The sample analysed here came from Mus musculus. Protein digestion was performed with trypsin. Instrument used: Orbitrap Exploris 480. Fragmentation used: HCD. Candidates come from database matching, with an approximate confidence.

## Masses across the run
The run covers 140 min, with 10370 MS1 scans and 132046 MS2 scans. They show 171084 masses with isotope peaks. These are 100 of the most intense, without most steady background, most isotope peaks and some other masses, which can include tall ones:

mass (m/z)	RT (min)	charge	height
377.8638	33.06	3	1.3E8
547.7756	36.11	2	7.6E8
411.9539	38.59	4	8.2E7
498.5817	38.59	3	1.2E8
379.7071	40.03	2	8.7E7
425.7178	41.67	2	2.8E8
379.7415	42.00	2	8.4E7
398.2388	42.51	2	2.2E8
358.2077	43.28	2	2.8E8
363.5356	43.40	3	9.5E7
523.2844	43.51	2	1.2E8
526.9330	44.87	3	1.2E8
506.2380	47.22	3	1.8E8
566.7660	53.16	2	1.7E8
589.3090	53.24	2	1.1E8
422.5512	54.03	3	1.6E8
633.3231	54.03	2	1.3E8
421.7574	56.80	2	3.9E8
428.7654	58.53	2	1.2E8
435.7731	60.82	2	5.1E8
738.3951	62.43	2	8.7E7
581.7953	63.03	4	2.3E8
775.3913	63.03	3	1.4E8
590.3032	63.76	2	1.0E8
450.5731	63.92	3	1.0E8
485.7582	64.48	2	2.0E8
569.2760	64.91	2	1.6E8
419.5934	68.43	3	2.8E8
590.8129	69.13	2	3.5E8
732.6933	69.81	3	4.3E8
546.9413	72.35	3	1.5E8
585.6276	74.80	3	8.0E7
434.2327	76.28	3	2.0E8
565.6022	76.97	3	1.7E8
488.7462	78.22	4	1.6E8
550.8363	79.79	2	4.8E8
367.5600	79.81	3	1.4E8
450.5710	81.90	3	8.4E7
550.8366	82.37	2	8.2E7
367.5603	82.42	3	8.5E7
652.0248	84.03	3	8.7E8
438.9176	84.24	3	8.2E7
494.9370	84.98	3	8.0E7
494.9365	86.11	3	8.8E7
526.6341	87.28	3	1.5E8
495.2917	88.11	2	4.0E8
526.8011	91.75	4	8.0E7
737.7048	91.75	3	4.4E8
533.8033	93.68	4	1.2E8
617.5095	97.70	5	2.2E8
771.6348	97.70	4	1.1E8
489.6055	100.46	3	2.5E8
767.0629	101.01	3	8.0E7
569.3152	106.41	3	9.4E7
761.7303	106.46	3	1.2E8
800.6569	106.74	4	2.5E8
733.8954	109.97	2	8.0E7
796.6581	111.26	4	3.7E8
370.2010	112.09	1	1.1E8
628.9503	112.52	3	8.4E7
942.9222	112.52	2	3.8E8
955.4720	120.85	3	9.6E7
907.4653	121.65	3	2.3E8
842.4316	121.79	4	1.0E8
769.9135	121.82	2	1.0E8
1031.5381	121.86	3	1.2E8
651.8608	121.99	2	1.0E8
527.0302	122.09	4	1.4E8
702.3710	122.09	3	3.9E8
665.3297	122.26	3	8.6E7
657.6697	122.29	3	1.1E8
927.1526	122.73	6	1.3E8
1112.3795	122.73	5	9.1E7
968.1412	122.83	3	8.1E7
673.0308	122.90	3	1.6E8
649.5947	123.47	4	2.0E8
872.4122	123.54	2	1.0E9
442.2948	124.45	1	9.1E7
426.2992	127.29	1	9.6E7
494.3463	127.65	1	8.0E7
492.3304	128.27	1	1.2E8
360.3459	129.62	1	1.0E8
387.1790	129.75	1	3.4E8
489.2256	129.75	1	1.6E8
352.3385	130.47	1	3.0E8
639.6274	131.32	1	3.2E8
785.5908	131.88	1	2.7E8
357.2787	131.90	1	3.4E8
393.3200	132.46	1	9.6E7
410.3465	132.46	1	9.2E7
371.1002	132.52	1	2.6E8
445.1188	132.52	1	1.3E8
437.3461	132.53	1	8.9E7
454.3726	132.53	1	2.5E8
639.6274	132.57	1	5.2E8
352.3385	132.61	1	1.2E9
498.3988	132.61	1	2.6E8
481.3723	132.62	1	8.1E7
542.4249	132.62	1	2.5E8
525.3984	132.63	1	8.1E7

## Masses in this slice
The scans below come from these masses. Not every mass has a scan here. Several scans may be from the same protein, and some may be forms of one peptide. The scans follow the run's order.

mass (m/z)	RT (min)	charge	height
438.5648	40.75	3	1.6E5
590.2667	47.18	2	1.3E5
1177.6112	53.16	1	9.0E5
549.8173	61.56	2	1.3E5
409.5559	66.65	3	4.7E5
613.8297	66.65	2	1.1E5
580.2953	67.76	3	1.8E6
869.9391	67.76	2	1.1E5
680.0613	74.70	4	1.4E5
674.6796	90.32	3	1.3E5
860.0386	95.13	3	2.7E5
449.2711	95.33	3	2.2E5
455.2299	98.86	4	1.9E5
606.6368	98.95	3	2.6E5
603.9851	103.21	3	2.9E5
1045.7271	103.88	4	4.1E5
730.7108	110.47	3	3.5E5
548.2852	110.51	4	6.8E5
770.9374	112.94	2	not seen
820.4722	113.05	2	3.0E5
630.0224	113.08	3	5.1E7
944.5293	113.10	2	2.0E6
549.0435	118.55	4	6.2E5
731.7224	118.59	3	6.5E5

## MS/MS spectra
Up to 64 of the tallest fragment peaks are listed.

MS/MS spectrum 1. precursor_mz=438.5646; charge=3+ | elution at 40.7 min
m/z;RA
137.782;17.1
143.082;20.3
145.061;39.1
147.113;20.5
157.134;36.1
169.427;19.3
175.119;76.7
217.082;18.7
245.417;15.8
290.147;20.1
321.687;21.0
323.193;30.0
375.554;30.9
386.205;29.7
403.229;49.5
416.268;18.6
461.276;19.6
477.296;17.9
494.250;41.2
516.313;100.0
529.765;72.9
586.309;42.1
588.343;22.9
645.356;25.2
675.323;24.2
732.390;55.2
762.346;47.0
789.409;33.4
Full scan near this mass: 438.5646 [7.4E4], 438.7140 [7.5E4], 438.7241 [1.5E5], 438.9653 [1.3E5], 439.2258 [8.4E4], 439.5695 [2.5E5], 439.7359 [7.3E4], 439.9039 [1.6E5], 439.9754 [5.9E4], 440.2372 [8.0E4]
Call: AALASEEPRVDR
Chance of being right: 99%
Protein: Nesprin-3 (Syne3, Q4FZC9)
Ions assigned: 143.082: b2, 175.119: y1, 290.147: y2, 321.687: y5++, 386.205: y6++, 494.250: y8++, 529.765: y9++, 586.309: y10++

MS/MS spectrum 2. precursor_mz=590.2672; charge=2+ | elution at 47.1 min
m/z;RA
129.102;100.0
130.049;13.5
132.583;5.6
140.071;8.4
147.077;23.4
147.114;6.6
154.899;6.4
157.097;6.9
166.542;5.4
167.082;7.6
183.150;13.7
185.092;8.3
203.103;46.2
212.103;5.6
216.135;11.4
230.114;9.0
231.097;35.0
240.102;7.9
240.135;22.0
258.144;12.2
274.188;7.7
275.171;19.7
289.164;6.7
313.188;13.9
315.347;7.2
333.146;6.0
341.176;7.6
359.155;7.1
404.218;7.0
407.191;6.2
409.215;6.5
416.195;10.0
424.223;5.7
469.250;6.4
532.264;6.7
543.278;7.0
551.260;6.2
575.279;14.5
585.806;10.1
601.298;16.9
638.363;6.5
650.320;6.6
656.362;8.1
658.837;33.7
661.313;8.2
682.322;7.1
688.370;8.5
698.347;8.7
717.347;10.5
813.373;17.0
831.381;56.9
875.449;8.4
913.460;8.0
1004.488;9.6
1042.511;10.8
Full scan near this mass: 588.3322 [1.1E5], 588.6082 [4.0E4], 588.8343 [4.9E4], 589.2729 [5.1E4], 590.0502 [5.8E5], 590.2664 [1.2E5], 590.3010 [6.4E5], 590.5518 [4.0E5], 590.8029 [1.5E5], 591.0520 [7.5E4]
Call: KQM[Oxidation]QEDEQK
Chance of being right: 65%
Close rivals: DNDFINEGQK, 20%
More than one sequence is compatible with the scan.
Protein: Paralemmin-1 (Palm, Q9Z0P4), if the peptide is right
Ions assigned, taking the likeliest candidate: 129.102: y1-H2O, 147.114: y1, 240.135: b2-NH3, 258.144: y2-NH3, 275.171: y2, 404.218: y3, 532.264: b4

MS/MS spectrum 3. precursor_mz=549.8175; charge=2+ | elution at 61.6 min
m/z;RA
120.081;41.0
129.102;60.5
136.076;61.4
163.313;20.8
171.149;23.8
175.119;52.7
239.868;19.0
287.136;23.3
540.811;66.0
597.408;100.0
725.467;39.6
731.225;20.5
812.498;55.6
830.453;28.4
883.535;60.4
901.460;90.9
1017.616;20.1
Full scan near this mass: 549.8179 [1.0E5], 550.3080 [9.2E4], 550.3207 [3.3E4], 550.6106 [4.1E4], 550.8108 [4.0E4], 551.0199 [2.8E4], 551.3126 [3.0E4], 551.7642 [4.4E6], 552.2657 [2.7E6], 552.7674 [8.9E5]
Call: QSASGAPVLLR
Chance of being right: 99%
Protein: Persulfide dioxygenase ETHE1, mitochondrial (Ethe1, Q9DCM0)
Ions assigned: 175.119: y1, 287.136: b3, 540.811: precursor-H2O++, 597.408: y5, 725.467: y7, 812.498: y8, 883.535: y9

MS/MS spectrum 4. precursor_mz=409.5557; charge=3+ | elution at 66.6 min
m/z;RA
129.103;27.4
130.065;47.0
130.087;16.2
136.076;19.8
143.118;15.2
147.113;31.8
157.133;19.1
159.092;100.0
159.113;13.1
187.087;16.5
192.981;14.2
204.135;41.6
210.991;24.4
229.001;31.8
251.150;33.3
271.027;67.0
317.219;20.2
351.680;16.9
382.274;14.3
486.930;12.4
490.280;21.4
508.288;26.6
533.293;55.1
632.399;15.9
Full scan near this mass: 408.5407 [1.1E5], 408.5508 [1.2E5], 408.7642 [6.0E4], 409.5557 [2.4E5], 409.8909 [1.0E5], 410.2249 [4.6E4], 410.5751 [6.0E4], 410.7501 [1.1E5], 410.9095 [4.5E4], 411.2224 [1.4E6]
Call: IHGTVWSEIGK
Chance of being right: 99%
Protein: Cytochrome P450 20A1 (Cyp20a1, Q8BKE6)
Ions assigned: 129.103: y1-H2O, 130.087: y1-NH3, 147.113: y1, 159.092: W immonium, 159.113: y3++, 204.135: y2, 251.150: b2, 317.219: y3, 351.680: y6-NH3++, 490.280: b5-H2O, 508.288: b5, 533.293: y5

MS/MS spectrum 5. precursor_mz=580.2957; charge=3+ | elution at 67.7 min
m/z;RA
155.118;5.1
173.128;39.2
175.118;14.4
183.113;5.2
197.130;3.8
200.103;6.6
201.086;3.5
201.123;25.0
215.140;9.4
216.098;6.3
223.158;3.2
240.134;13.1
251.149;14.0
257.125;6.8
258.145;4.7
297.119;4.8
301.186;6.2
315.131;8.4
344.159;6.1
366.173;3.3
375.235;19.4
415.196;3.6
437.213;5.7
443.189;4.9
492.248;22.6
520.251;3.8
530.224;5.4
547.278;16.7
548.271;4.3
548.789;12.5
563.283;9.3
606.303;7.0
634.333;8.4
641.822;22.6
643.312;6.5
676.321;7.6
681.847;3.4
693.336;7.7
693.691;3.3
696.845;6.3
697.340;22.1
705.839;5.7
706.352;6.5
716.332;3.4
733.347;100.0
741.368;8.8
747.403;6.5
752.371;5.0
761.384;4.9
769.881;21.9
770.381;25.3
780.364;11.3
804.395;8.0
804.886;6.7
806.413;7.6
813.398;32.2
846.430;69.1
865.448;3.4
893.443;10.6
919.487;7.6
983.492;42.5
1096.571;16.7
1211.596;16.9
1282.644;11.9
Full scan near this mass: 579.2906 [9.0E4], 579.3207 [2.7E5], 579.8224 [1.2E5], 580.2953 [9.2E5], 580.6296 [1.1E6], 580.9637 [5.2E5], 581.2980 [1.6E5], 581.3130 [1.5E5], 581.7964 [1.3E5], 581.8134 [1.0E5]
Call: LSGAQADLHIGEGDSIR
Chance of being right: 99%
Protein: Persulfide dioxygenase ETHE1, mitochondrial (Ethe1, Q9DCM0)
Ions assigned: 173.128: a2, 175.118: y1, 183.113: b2-H2O, 200.103: internal AQ, 201.123: b2, 216.098: internal SGA, 240.134: b3-H2O, 251.149: internal LH, 257.125: internal GAQ, 258.145: b3, 315.131: internal QAD, 375.235: y3, 437.213: internal ADLH, 492.248: y9++, 547.278: y5, 548.789: y10++, 606.303: y11++, 641.822: y12++, 676.321: y6, 696.845: y13-H2O++, 697.340: y13-NH3++, 733.347: y7, 741.368: y14++, 769.881: y15++, 770.381: y15++ isotope, 804.395: y16-H2O++, 804.886: y16-NH3++, 813.398: y16++, 846.430: y8, 865.448: a9, 893.443: b9, 983.492: y9, 1096.571: y10, 1211.596: y11, 1282.644: y12

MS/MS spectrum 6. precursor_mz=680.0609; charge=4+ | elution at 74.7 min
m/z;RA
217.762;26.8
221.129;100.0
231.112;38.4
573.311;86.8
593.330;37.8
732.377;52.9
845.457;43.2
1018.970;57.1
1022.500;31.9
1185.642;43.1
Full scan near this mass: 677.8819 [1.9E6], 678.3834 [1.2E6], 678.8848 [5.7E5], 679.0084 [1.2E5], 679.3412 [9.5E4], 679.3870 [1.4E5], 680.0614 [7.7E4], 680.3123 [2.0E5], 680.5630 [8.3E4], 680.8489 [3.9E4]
Call: FTSSSTASSYNHM[Oxidation]DPDKLNGLWSR
Chance of being right: 60%
Protein: Torsin-1A-interacting protein 1 (Tor1aip1, Q921T2), if the peptide is right
Ions assigned: 221.129: a2, 231.112: b2-H2O, 593.330: y10++, 732.377: y6, 845.457: y7, 1185.642: y10

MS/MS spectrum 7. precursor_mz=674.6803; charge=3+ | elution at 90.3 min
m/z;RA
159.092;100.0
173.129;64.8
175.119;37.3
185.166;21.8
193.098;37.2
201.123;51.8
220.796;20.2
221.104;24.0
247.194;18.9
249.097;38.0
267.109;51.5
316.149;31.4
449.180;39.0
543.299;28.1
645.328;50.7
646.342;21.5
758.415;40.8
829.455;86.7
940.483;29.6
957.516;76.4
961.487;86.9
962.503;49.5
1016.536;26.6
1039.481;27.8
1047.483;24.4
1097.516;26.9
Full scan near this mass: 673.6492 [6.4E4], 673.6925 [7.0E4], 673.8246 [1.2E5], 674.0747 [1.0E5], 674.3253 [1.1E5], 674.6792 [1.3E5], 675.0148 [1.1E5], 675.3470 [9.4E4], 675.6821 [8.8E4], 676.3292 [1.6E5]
Call: EHAELEDLKQALLQNDR
Chance of being right: 90%
Protein: Inositol 1,4,5-triphosphate receptor associated 2 (Irag2, Q60664)
Ions assigned: 175.119: y1, 249.097: b2-H2O, 267.109: b2, 449.180: b4-H2O, 543.299: y9++, 645.328: y5, 758.415: y6, 829.455: y7, 940.483: y8-NH3, 957.516: y8

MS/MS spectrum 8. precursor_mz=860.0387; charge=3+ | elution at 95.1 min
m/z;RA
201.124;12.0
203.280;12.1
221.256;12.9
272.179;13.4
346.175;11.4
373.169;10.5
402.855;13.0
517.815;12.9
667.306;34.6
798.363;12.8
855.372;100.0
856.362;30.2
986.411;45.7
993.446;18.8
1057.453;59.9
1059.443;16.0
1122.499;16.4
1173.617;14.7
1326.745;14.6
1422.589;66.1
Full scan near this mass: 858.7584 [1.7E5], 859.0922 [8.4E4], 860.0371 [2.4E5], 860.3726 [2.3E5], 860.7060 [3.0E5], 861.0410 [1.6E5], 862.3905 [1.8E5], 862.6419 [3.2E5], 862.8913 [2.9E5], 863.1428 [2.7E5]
Call: VTYMVHDFEEGGGVAMGMYNQDK
Chance of being right: 90%
Protein: Isocitrate dehydrogenase [NADP] cytoplasmic (Idh1, O88844)
Ions assigned: 201.124: b2, 346.175: b3-H2O, 373.169: y3-NH3, 667.306: y5, 855.372: y7, 986.411: y8, 993.446: b8, 1057.453: y9, 1122.499: b9, 1422.589: b13

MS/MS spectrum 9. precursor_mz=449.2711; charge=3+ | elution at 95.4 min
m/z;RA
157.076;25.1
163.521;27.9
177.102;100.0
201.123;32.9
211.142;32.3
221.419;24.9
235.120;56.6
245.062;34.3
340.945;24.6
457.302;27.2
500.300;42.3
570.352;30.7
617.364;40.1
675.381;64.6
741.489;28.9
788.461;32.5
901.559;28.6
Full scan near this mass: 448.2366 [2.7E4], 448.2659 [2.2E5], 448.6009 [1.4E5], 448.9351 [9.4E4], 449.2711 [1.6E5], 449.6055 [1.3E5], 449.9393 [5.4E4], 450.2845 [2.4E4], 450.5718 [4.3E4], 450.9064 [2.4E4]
Call: IPPHLLWATGLK
Chance of being right: 90%
Protein: C->U-editing enzyme APOBEC-1 (Apobec1, P51908)
Ions assigned: 201.123: y4-NH3++, 211.142: b2, 675.381: y6, 788.461: y7, 901.559: y8

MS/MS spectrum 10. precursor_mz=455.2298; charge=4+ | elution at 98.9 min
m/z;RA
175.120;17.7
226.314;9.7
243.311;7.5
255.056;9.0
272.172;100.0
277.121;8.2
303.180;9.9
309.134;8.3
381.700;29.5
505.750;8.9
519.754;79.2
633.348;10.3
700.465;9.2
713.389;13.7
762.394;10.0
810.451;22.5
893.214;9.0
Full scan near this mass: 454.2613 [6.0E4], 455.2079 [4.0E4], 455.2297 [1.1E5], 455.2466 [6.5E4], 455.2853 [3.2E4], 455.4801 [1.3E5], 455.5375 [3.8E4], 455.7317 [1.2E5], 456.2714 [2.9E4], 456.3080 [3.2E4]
Call: RIEPHEFEVFFDPR
Chance of being right: 90%
Protein: C->U-editing enzyme APOBEC-1 (Apobec1, P51908)
Ions assigned: 175.120: y1, 272.172: y2, 277.121: internal EF, 381.700: b6++, 519.754: b8++, 633.348: b5, 762.394: b6

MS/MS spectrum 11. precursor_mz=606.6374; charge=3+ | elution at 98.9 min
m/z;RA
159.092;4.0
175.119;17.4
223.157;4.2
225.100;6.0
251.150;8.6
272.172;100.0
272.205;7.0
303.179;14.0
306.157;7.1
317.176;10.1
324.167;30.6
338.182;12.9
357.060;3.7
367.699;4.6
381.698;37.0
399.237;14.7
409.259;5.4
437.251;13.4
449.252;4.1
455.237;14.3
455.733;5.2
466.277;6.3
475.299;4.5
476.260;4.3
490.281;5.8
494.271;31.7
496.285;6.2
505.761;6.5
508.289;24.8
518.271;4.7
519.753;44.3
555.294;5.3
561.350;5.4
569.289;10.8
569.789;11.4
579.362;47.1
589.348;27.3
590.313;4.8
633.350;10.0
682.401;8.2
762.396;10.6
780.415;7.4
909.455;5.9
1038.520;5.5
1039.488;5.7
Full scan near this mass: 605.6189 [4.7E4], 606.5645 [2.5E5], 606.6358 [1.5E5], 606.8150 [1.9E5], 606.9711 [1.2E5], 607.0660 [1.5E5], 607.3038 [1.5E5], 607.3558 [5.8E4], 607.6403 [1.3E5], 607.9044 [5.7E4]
The same neutral mass as scan 10, in a different charge state and at about the same time. Recurring here: scan 10's b5, b6, b6++, b8++, y1 and y2.
Call: RIEPHEFEVFFDPR
Chance of being right: 99%
Protein: C->U-editing enzyme APOBEC-1 (Apobec1, P51908)
Ions assigned: 175.119: y1, 272.172: y2, 317.176: b5++, 381.698: b6++, 399.237: b3, 455.237: b7++, 496.285: b4, 519.753: b8++, 569.289: b9++, 569.789: b9++ isotope, 633.350: b5, 762.396: b6, 780.415: y6, 909.455: b7, 1038.520: b8, 1039.488: y8-NH3

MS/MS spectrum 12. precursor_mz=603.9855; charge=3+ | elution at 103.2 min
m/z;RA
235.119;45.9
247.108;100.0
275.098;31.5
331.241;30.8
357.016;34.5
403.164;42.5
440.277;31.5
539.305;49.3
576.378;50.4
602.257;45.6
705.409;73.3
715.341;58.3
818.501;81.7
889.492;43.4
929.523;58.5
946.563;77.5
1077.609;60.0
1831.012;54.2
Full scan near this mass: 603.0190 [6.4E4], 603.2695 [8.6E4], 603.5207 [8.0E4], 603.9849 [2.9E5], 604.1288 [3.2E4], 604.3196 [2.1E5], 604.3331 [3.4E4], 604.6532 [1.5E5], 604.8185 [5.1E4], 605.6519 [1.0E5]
Call: QYQEALMQLESTLKK
Chance of being right: 90%
Protein: Cytochrome P450 20A1 (Cyp20a1, Q8BKE6)
Ions assigned: 275.098: b2-NH3, 403.164: b3-NH3, 539.305: y9++, 576.378: y5, 602.257: b5-H2O, 705.409: y6, 715.341: b6-H2O, 818.501: y7, 929.523: y8-NH3, 946.563: y8, 1077.609: y9

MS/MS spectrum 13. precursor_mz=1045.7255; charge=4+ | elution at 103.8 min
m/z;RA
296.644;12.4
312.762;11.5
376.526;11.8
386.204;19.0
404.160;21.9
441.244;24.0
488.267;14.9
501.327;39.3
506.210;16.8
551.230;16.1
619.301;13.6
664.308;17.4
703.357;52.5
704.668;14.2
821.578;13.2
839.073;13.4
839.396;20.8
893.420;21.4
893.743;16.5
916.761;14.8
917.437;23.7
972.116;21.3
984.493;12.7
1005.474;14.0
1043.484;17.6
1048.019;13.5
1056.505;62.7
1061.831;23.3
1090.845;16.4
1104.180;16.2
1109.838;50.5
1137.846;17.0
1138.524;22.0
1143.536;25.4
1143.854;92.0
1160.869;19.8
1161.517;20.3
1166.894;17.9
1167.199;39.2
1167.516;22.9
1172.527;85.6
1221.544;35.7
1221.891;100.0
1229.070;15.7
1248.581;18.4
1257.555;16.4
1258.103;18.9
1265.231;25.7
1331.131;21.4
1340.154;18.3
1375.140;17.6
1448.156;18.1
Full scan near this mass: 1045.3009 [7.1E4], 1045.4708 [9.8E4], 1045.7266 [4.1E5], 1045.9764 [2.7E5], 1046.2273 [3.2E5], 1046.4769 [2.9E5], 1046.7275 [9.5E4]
Call: LSGQMFSTGSGNTYAYGVMDSGYRQDLSPEEAYDLGRR with an M+1 precursor
Chance of being right: 90%
Protein: Proteasome subunit beta type-8 (Psmb8, P28063)
Ions assigned: 386.204: b4, 404.160: internal SGQM, 501.327: y4, 664.308: b6, 703.357: y12++, 704.668: y18+++, 916.761: y24+++, 984.493: y16++, 1056.505: y18++, 1061.831: y28+++, 1090.845: y29+++, 1109.838: y30+++, 1143.536: y31+++, 1167.516: b12, 1172.527: y32+++, 1221.544: y33+++, 1229.070: y21++, 1248.581: y22-H2O++, 1257.555: b24-NH3++, 1265.231: y34+++

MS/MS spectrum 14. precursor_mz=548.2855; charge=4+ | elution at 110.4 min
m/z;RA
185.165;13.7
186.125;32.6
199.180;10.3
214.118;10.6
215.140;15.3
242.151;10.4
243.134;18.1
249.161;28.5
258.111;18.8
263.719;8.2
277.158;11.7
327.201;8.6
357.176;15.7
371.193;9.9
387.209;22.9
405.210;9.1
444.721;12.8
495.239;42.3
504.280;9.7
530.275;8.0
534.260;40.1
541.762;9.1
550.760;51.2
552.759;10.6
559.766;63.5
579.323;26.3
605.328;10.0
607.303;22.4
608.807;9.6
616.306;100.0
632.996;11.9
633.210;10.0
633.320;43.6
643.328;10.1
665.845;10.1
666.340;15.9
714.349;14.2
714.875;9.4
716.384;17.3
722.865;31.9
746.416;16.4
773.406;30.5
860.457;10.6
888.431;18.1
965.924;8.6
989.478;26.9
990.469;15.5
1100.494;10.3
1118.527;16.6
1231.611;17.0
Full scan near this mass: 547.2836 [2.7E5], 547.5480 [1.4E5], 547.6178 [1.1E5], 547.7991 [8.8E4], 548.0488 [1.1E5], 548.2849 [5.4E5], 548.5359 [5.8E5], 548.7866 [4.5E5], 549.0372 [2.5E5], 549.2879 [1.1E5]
Call: YLQEVINVLETDGHFREK
Chance of being right: 99%
Protein: Nucleobindin-1 (Nucb1, Q02819)
Ions assigned: 186.125: internal NV-CO, 214.118: internal NV, 215.140: internal LE-CO, 242.151: internal LQ, 243.134: internal LE, 249.161: a2, 258.111: internal QE, 277.158: b2, 357.176: internal QEV, 371.193: internal LQE, 387.209: y6++, 405.210: b3, 444.721: y7++, 495.239: y8++, 534.260: b4, 550.760: y9-H2O++, 559.766: y9++, 579.323: y4, 605.328: a5, 607.303: y10-H2O++, 616.306: y10++, 633.320: b5, 665.845: y11++, 714.349: y12-NH3++, 716.384: y5, 722.865: y12++, 746.416: b6, 773.406: y6, 860.457: b7, 888.431: y7, 989.478: y8, 1100.494: y9-H2O, 1118.527: y9, 1231.611: y10

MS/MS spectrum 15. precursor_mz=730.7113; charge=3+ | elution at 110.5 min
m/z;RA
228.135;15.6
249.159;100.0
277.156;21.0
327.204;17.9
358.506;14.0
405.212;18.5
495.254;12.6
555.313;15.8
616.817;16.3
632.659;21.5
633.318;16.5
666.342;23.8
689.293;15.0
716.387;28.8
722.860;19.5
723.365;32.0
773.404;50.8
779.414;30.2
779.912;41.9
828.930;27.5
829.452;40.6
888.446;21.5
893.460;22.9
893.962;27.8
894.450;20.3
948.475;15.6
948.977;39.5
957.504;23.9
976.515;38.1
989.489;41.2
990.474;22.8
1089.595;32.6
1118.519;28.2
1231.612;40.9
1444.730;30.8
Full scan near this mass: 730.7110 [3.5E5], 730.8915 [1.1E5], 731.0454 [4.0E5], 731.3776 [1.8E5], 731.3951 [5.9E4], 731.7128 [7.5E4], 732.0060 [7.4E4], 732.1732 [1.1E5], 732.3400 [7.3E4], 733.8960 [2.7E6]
Same neutral mass as scan 14, at another charge and at about the same time. Recurring here: scan 14's b5, y5, y6, y7, y8, y9, y10 and y12++.
Call: YLQEVINVLETDGHFREK
Chance of being right: 99%
Protein: Nucleobindin-1 (Nucb1, Q02819)
Ions assigned: 228.135: internal IN, 249.159: a2, 277.156: b2, 327.204: internal VIN, 405.212: b3, 633.318: b5, 716.387: y5, 722.860: y12++, 723.365: y12++ isotope, 773.404: y6, 779.414: y13++, 779.912: y13++ isotope, 828.930: y14++, 888.446: y7, 893.460: y15++, 893.962: y15++ isotope, 948.475: y16-H2O++, 948.977: b16-H2O++, 957.504: y16++, 989.489: y8, 1118.519: y9, 1231.612: y10, 1444.730: y12

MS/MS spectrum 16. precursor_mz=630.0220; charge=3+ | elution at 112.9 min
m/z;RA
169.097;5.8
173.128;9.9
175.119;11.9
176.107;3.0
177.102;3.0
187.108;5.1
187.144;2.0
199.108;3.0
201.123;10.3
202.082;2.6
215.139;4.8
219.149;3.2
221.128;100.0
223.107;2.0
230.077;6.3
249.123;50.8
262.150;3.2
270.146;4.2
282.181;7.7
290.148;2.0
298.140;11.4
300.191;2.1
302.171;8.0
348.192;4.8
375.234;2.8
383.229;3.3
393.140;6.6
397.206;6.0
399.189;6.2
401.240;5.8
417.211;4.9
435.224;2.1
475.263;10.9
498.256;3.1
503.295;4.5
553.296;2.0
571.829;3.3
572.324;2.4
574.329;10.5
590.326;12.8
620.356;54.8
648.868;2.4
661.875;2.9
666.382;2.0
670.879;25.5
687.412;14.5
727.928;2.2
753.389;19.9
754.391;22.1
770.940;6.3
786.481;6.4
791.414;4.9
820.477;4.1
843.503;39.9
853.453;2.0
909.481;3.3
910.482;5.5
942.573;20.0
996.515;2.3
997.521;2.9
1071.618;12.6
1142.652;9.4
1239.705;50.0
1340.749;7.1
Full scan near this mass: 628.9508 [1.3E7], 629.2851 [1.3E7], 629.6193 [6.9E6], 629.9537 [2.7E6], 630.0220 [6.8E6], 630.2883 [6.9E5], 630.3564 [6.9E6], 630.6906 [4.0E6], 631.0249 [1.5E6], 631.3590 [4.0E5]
Call: TFVSITPAEVGVLVGKDR
Chance of being right: 99%
Protein: Profilin-1 (Pfn1, P62962)
Ions assigned: 169.097: internal PA, 173.128: internal SI-CO, 175.119: y1, 187.108: internal VS, 187.144: internal IT-CO, 199.108: internal TP, 201.123: internal SI, 215.139: internal IT, 221.128: a2, 249.123: b2, 270.146: internal TPA, 282.181: internal VSI-H2O, 290.148: y2, 298.140: internal PAE, 300.191: internal VSI, 302.171: internal SIT, 348.192: b3, 383.229: internal ITPA, 397.206: internal PAEV, 399.189: internal TPAE, 401.240: internal VSIT, 417.211: b4-H2O, 435.224: b4, 475.263: y4, 553.296: internal PAEVGV, 571.829: y11++, 574.329: y5, 620.356: y12++, 661.875: y13-H2O++, 670.879: y13++, 687.412: y6, 770.940: y15++, 786.481: y7, 820.477: y16++, 843.503: y8, 942.573: y9, 1071.618: y10, 1142.652: y11, 1239.705: y12, 1340.749: y13

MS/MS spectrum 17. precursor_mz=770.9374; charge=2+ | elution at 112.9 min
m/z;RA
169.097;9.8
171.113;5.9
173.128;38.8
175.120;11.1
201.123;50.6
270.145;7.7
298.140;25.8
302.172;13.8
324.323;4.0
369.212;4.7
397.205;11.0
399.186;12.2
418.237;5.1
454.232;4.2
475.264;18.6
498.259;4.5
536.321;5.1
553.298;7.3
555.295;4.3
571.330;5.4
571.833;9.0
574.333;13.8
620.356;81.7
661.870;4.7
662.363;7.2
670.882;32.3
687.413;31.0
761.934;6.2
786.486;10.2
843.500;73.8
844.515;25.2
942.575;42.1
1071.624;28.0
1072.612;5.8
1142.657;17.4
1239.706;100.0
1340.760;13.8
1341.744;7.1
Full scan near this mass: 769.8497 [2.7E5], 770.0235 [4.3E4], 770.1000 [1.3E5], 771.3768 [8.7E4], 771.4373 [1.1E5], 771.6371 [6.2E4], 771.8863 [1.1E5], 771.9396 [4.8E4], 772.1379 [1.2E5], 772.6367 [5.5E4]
Against scan 16, this peptide measures about 347.18 Da lighter. Shared peaks include that scan's y9, y10, y11, y11++, y12, y12++, y13 and y13++.
Call: SITPAEVGVLVGKDR
Chance of being right: 99%
Protein: Profilin-1 (Pfn1, P62962)
Ions assigned: 169.097: internal PA, 173.128: a2, 175.120: y1, 201.123: b2, 270.145: internal TPA, 298.140: internal PAE, 302.172: b3, 399.186: internal TPAE, 418.237: y3, 454.232: internal PAEVG, 475.264: y4, 553.298: internal PAEVGV, 571.833: y11++, 574.333: y5, 620.356: y12++, 661.870: y13-H2O++, 662.363: y13-NH3++, 670.882: y13++, 687.413: y6, 761.934: precursor-H2O++, 786.486: y7, 843.500: y8, 942.575: y9, 1071.624: y10, 1142.657: y11, 1239.706: y12, 1340.760: y13

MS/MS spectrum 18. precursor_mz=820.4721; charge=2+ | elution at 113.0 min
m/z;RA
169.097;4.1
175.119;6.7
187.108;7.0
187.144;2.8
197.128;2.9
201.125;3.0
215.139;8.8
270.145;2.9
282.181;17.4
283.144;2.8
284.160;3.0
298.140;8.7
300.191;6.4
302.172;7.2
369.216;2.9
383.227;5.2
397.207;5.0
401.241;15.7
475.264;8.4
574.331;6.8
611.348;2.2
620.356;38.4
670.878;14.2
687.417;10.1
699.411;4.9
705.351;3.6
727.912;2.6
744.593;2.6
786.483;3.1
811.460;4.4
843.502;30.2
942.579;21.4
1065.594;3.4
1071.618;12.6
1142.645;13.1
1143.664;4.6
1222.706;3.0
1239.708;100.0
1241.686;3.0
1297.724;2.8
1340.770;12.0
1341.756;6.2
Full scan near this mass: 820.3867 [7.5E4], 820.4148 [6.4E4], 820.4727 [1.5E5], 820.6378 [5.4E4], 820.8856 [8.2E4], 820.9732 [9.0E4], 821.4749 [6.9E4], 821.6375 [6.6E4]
Against scan 17, the neutral mass is about 99.07 Da heavier. Recurring here: scan 17's y8, y9, y10, y11, y12, y12++, y13 and y13++. Shifted by that mass: scan 17's b2 to 300.191 (b3 here), b3 to 401.241 (b4 here).
Call: VSITPAEVGVLVGKDR
Chance of being right: 99%
Protein: Profilin-1 (Pfn1, P62962)
Ions assigned: 169.097: b2-H2O, 175.119: y1, 187.108: b2, 187.144: internal IT-CO, 197.128: internal IT-H2O, 201.125: internal SI, 215.139: internal IT, 270.145: internal TPA, 282.181: b3-H2O, 284.160: internal SIT-H2O, 298.140: internal PAE, 300.191: b3, 302.172: internal SIT, 383.227: b4-H2O, 397.207: internal PAEV, 401.241: b4, 475.264: y4, 574.331: y5, 611.348: y12-H2O++, 620.356: y12++, 670.878: y13++, 687.417: y6, 786.483: y7, 811.460: precursor-H2O++, 843.502: y8, 942.579: y9, 1071.618: y10, 1142.645: y11, 1222.706: b13, 1239.708: y12, 1340.770: y13

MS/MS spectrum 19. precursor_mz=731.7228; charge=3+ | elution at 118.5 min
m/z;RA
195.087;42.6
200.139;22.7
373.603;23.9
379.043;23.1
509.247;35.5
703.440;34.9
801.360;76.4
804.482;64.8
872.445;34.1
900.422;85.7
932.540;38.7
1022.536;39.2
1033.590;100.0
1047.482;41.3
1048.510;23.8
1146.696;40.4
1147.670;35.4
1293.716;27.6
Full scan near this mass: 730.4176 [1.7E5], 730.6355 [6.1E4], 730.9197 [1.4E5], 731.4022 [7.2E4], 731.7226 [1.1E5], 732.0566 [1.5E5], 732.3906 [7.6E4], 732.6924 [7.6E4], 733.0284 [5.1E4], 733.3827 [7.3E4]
Call: GHSNIYEVFLTQTVDTLKK
Chance of being right: 99%
Protein: Ubiquitin-like protein ISG15 (Isg15, Q64339)
Ions assigned: 195.087: b2, 509.247: b5, 703.440: y6, 801.360: b7, 804.482: y7, 900.422: b8, 932.540: y8, 1033.590: y9, 1047.482: b9

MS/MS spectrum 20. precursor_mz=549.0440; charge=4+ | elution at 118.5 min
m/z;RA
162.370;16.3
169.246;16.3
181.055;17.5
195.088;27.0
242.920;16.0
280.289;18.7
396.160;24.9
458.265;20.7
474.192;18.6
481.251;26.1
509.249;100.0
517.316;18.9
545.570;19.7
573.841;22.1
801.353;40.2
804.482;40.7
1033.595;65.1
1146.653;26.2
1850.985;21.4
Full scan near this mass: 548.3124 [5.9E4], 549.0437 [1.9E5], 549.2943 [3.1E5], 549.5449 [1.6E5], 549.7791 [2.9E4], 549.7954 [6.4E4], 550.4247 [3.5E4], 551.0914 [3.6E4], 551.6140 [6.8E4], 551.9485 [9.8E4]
The same neutral mass as scan 19, in a different charge state and at about the same time. Recurring here: that scan's b2, b5, b7, y7 and y9.
Call: GHSNIYEVFLTQTVDTLKK
Chance of being right: 90%
Protein: Ubiquitin-like protein ISG15 (Isg15, Q64339)
Ions assigned: 195.088: b2, 396.160: b4, 458.265: y8-NH3++, 481.251: a5, 509.249: b5, 573.841: y10++, 801.353: b7, 804.482: y7, 1033.595: y9, 1146.653: y10

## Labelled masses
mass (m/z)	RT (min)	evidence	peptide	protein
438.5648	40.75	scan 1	AALASEEPRVDR	Syne3
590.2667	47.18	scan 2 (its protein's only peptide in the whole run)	KQM[Oxidation]QEDEQK (uncertain)	Palm, if the peptide is right (rests on one peptide)
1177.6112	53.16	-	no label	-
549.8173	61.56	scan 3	QSASGAPVLLR	Ethe1
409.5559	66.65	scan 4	IHGTVWSEIGK	Cyp20a1
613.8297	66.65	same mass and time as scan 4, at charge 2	IHGTVWSEIGK	Cyp20a1
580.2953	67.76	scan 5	LSGAQADLHIGEGDSIR	Ethe1
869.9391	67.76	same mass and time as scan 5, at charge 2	LSGAQADLHIGEGDSIR	Ethe1
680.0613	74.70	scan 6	FTSSSTASSYNHM[Oxidation]DPDKLNGLWSR (uncertain)	Tor1aip1, if the peptide is right
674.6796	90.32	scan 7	EHAELEDLKQALLQNDR	Irag2
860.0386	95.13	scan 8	VTYMVHDFEEGGGVAMGMYNQDK	Idh1
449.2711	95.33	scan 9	IPPHLLWATGLK	Apobec1
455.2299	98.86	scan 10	RIEPHEFEVFFDPR	Apobec1
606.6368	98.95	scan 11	RIEPHEFEVFFDPR	Apobec1
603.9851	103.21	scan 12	QYQEALMQLESTLKK	Cyp20a1
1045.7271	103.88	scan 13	LSGQMFSTGSGNTYAYGVMDSGYRQDLSPEEAYDLGRR with an M+1 precursor	Psmb8
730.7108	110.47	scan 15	YLQEVINVLETDGHFREK	Nucb1
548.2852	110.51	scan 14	YLQEVINVLETDGHFREK	Nucb1
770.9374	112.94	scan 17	SITPAEVGVLVGKDR	Pfn1
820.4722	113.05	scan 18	VSITPAEVGVLVGKDR	Pfn1
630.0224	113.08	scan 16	TFVSITPAEVGVLVGKDR	Pfn1
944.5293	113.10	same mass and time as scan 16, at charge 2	TFVSITPAEVGVLVGKDR	Pfn1
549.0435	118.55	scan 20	GHSNIYEVFLTQTVDTLKK	Isg15
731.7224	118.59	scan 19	GHSNIYEVFLTQTVDTLKK	Isg15

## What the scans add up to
- Scans 3 and 5: 2 peptides of Persulfide dioxygenase ETHE1, mitochondrial (Ethe1, Q9DCM0). These scans cover residues 16-26 and 105-121 of its 254 residues.
- Scans 4 and 12: 2 peptides of Cytochrome P450 20A1 (Cyp20a1, Q8BKE6). These scans cover residues 197-207 and 223-237 of its 462 residues.
- Scans 9, 10 and 11: 2 peptides of C->U-editing enzyme APOBEC-1 (Apobec1, P51908). These scans cover residues 17-30 and 218-229 of its 229 residues.
- Scans 16, 17 and 18: 3 peptides of Profilin-1 (Pfn1, P62962). These scans cover residues 39-56 of its 140 residues.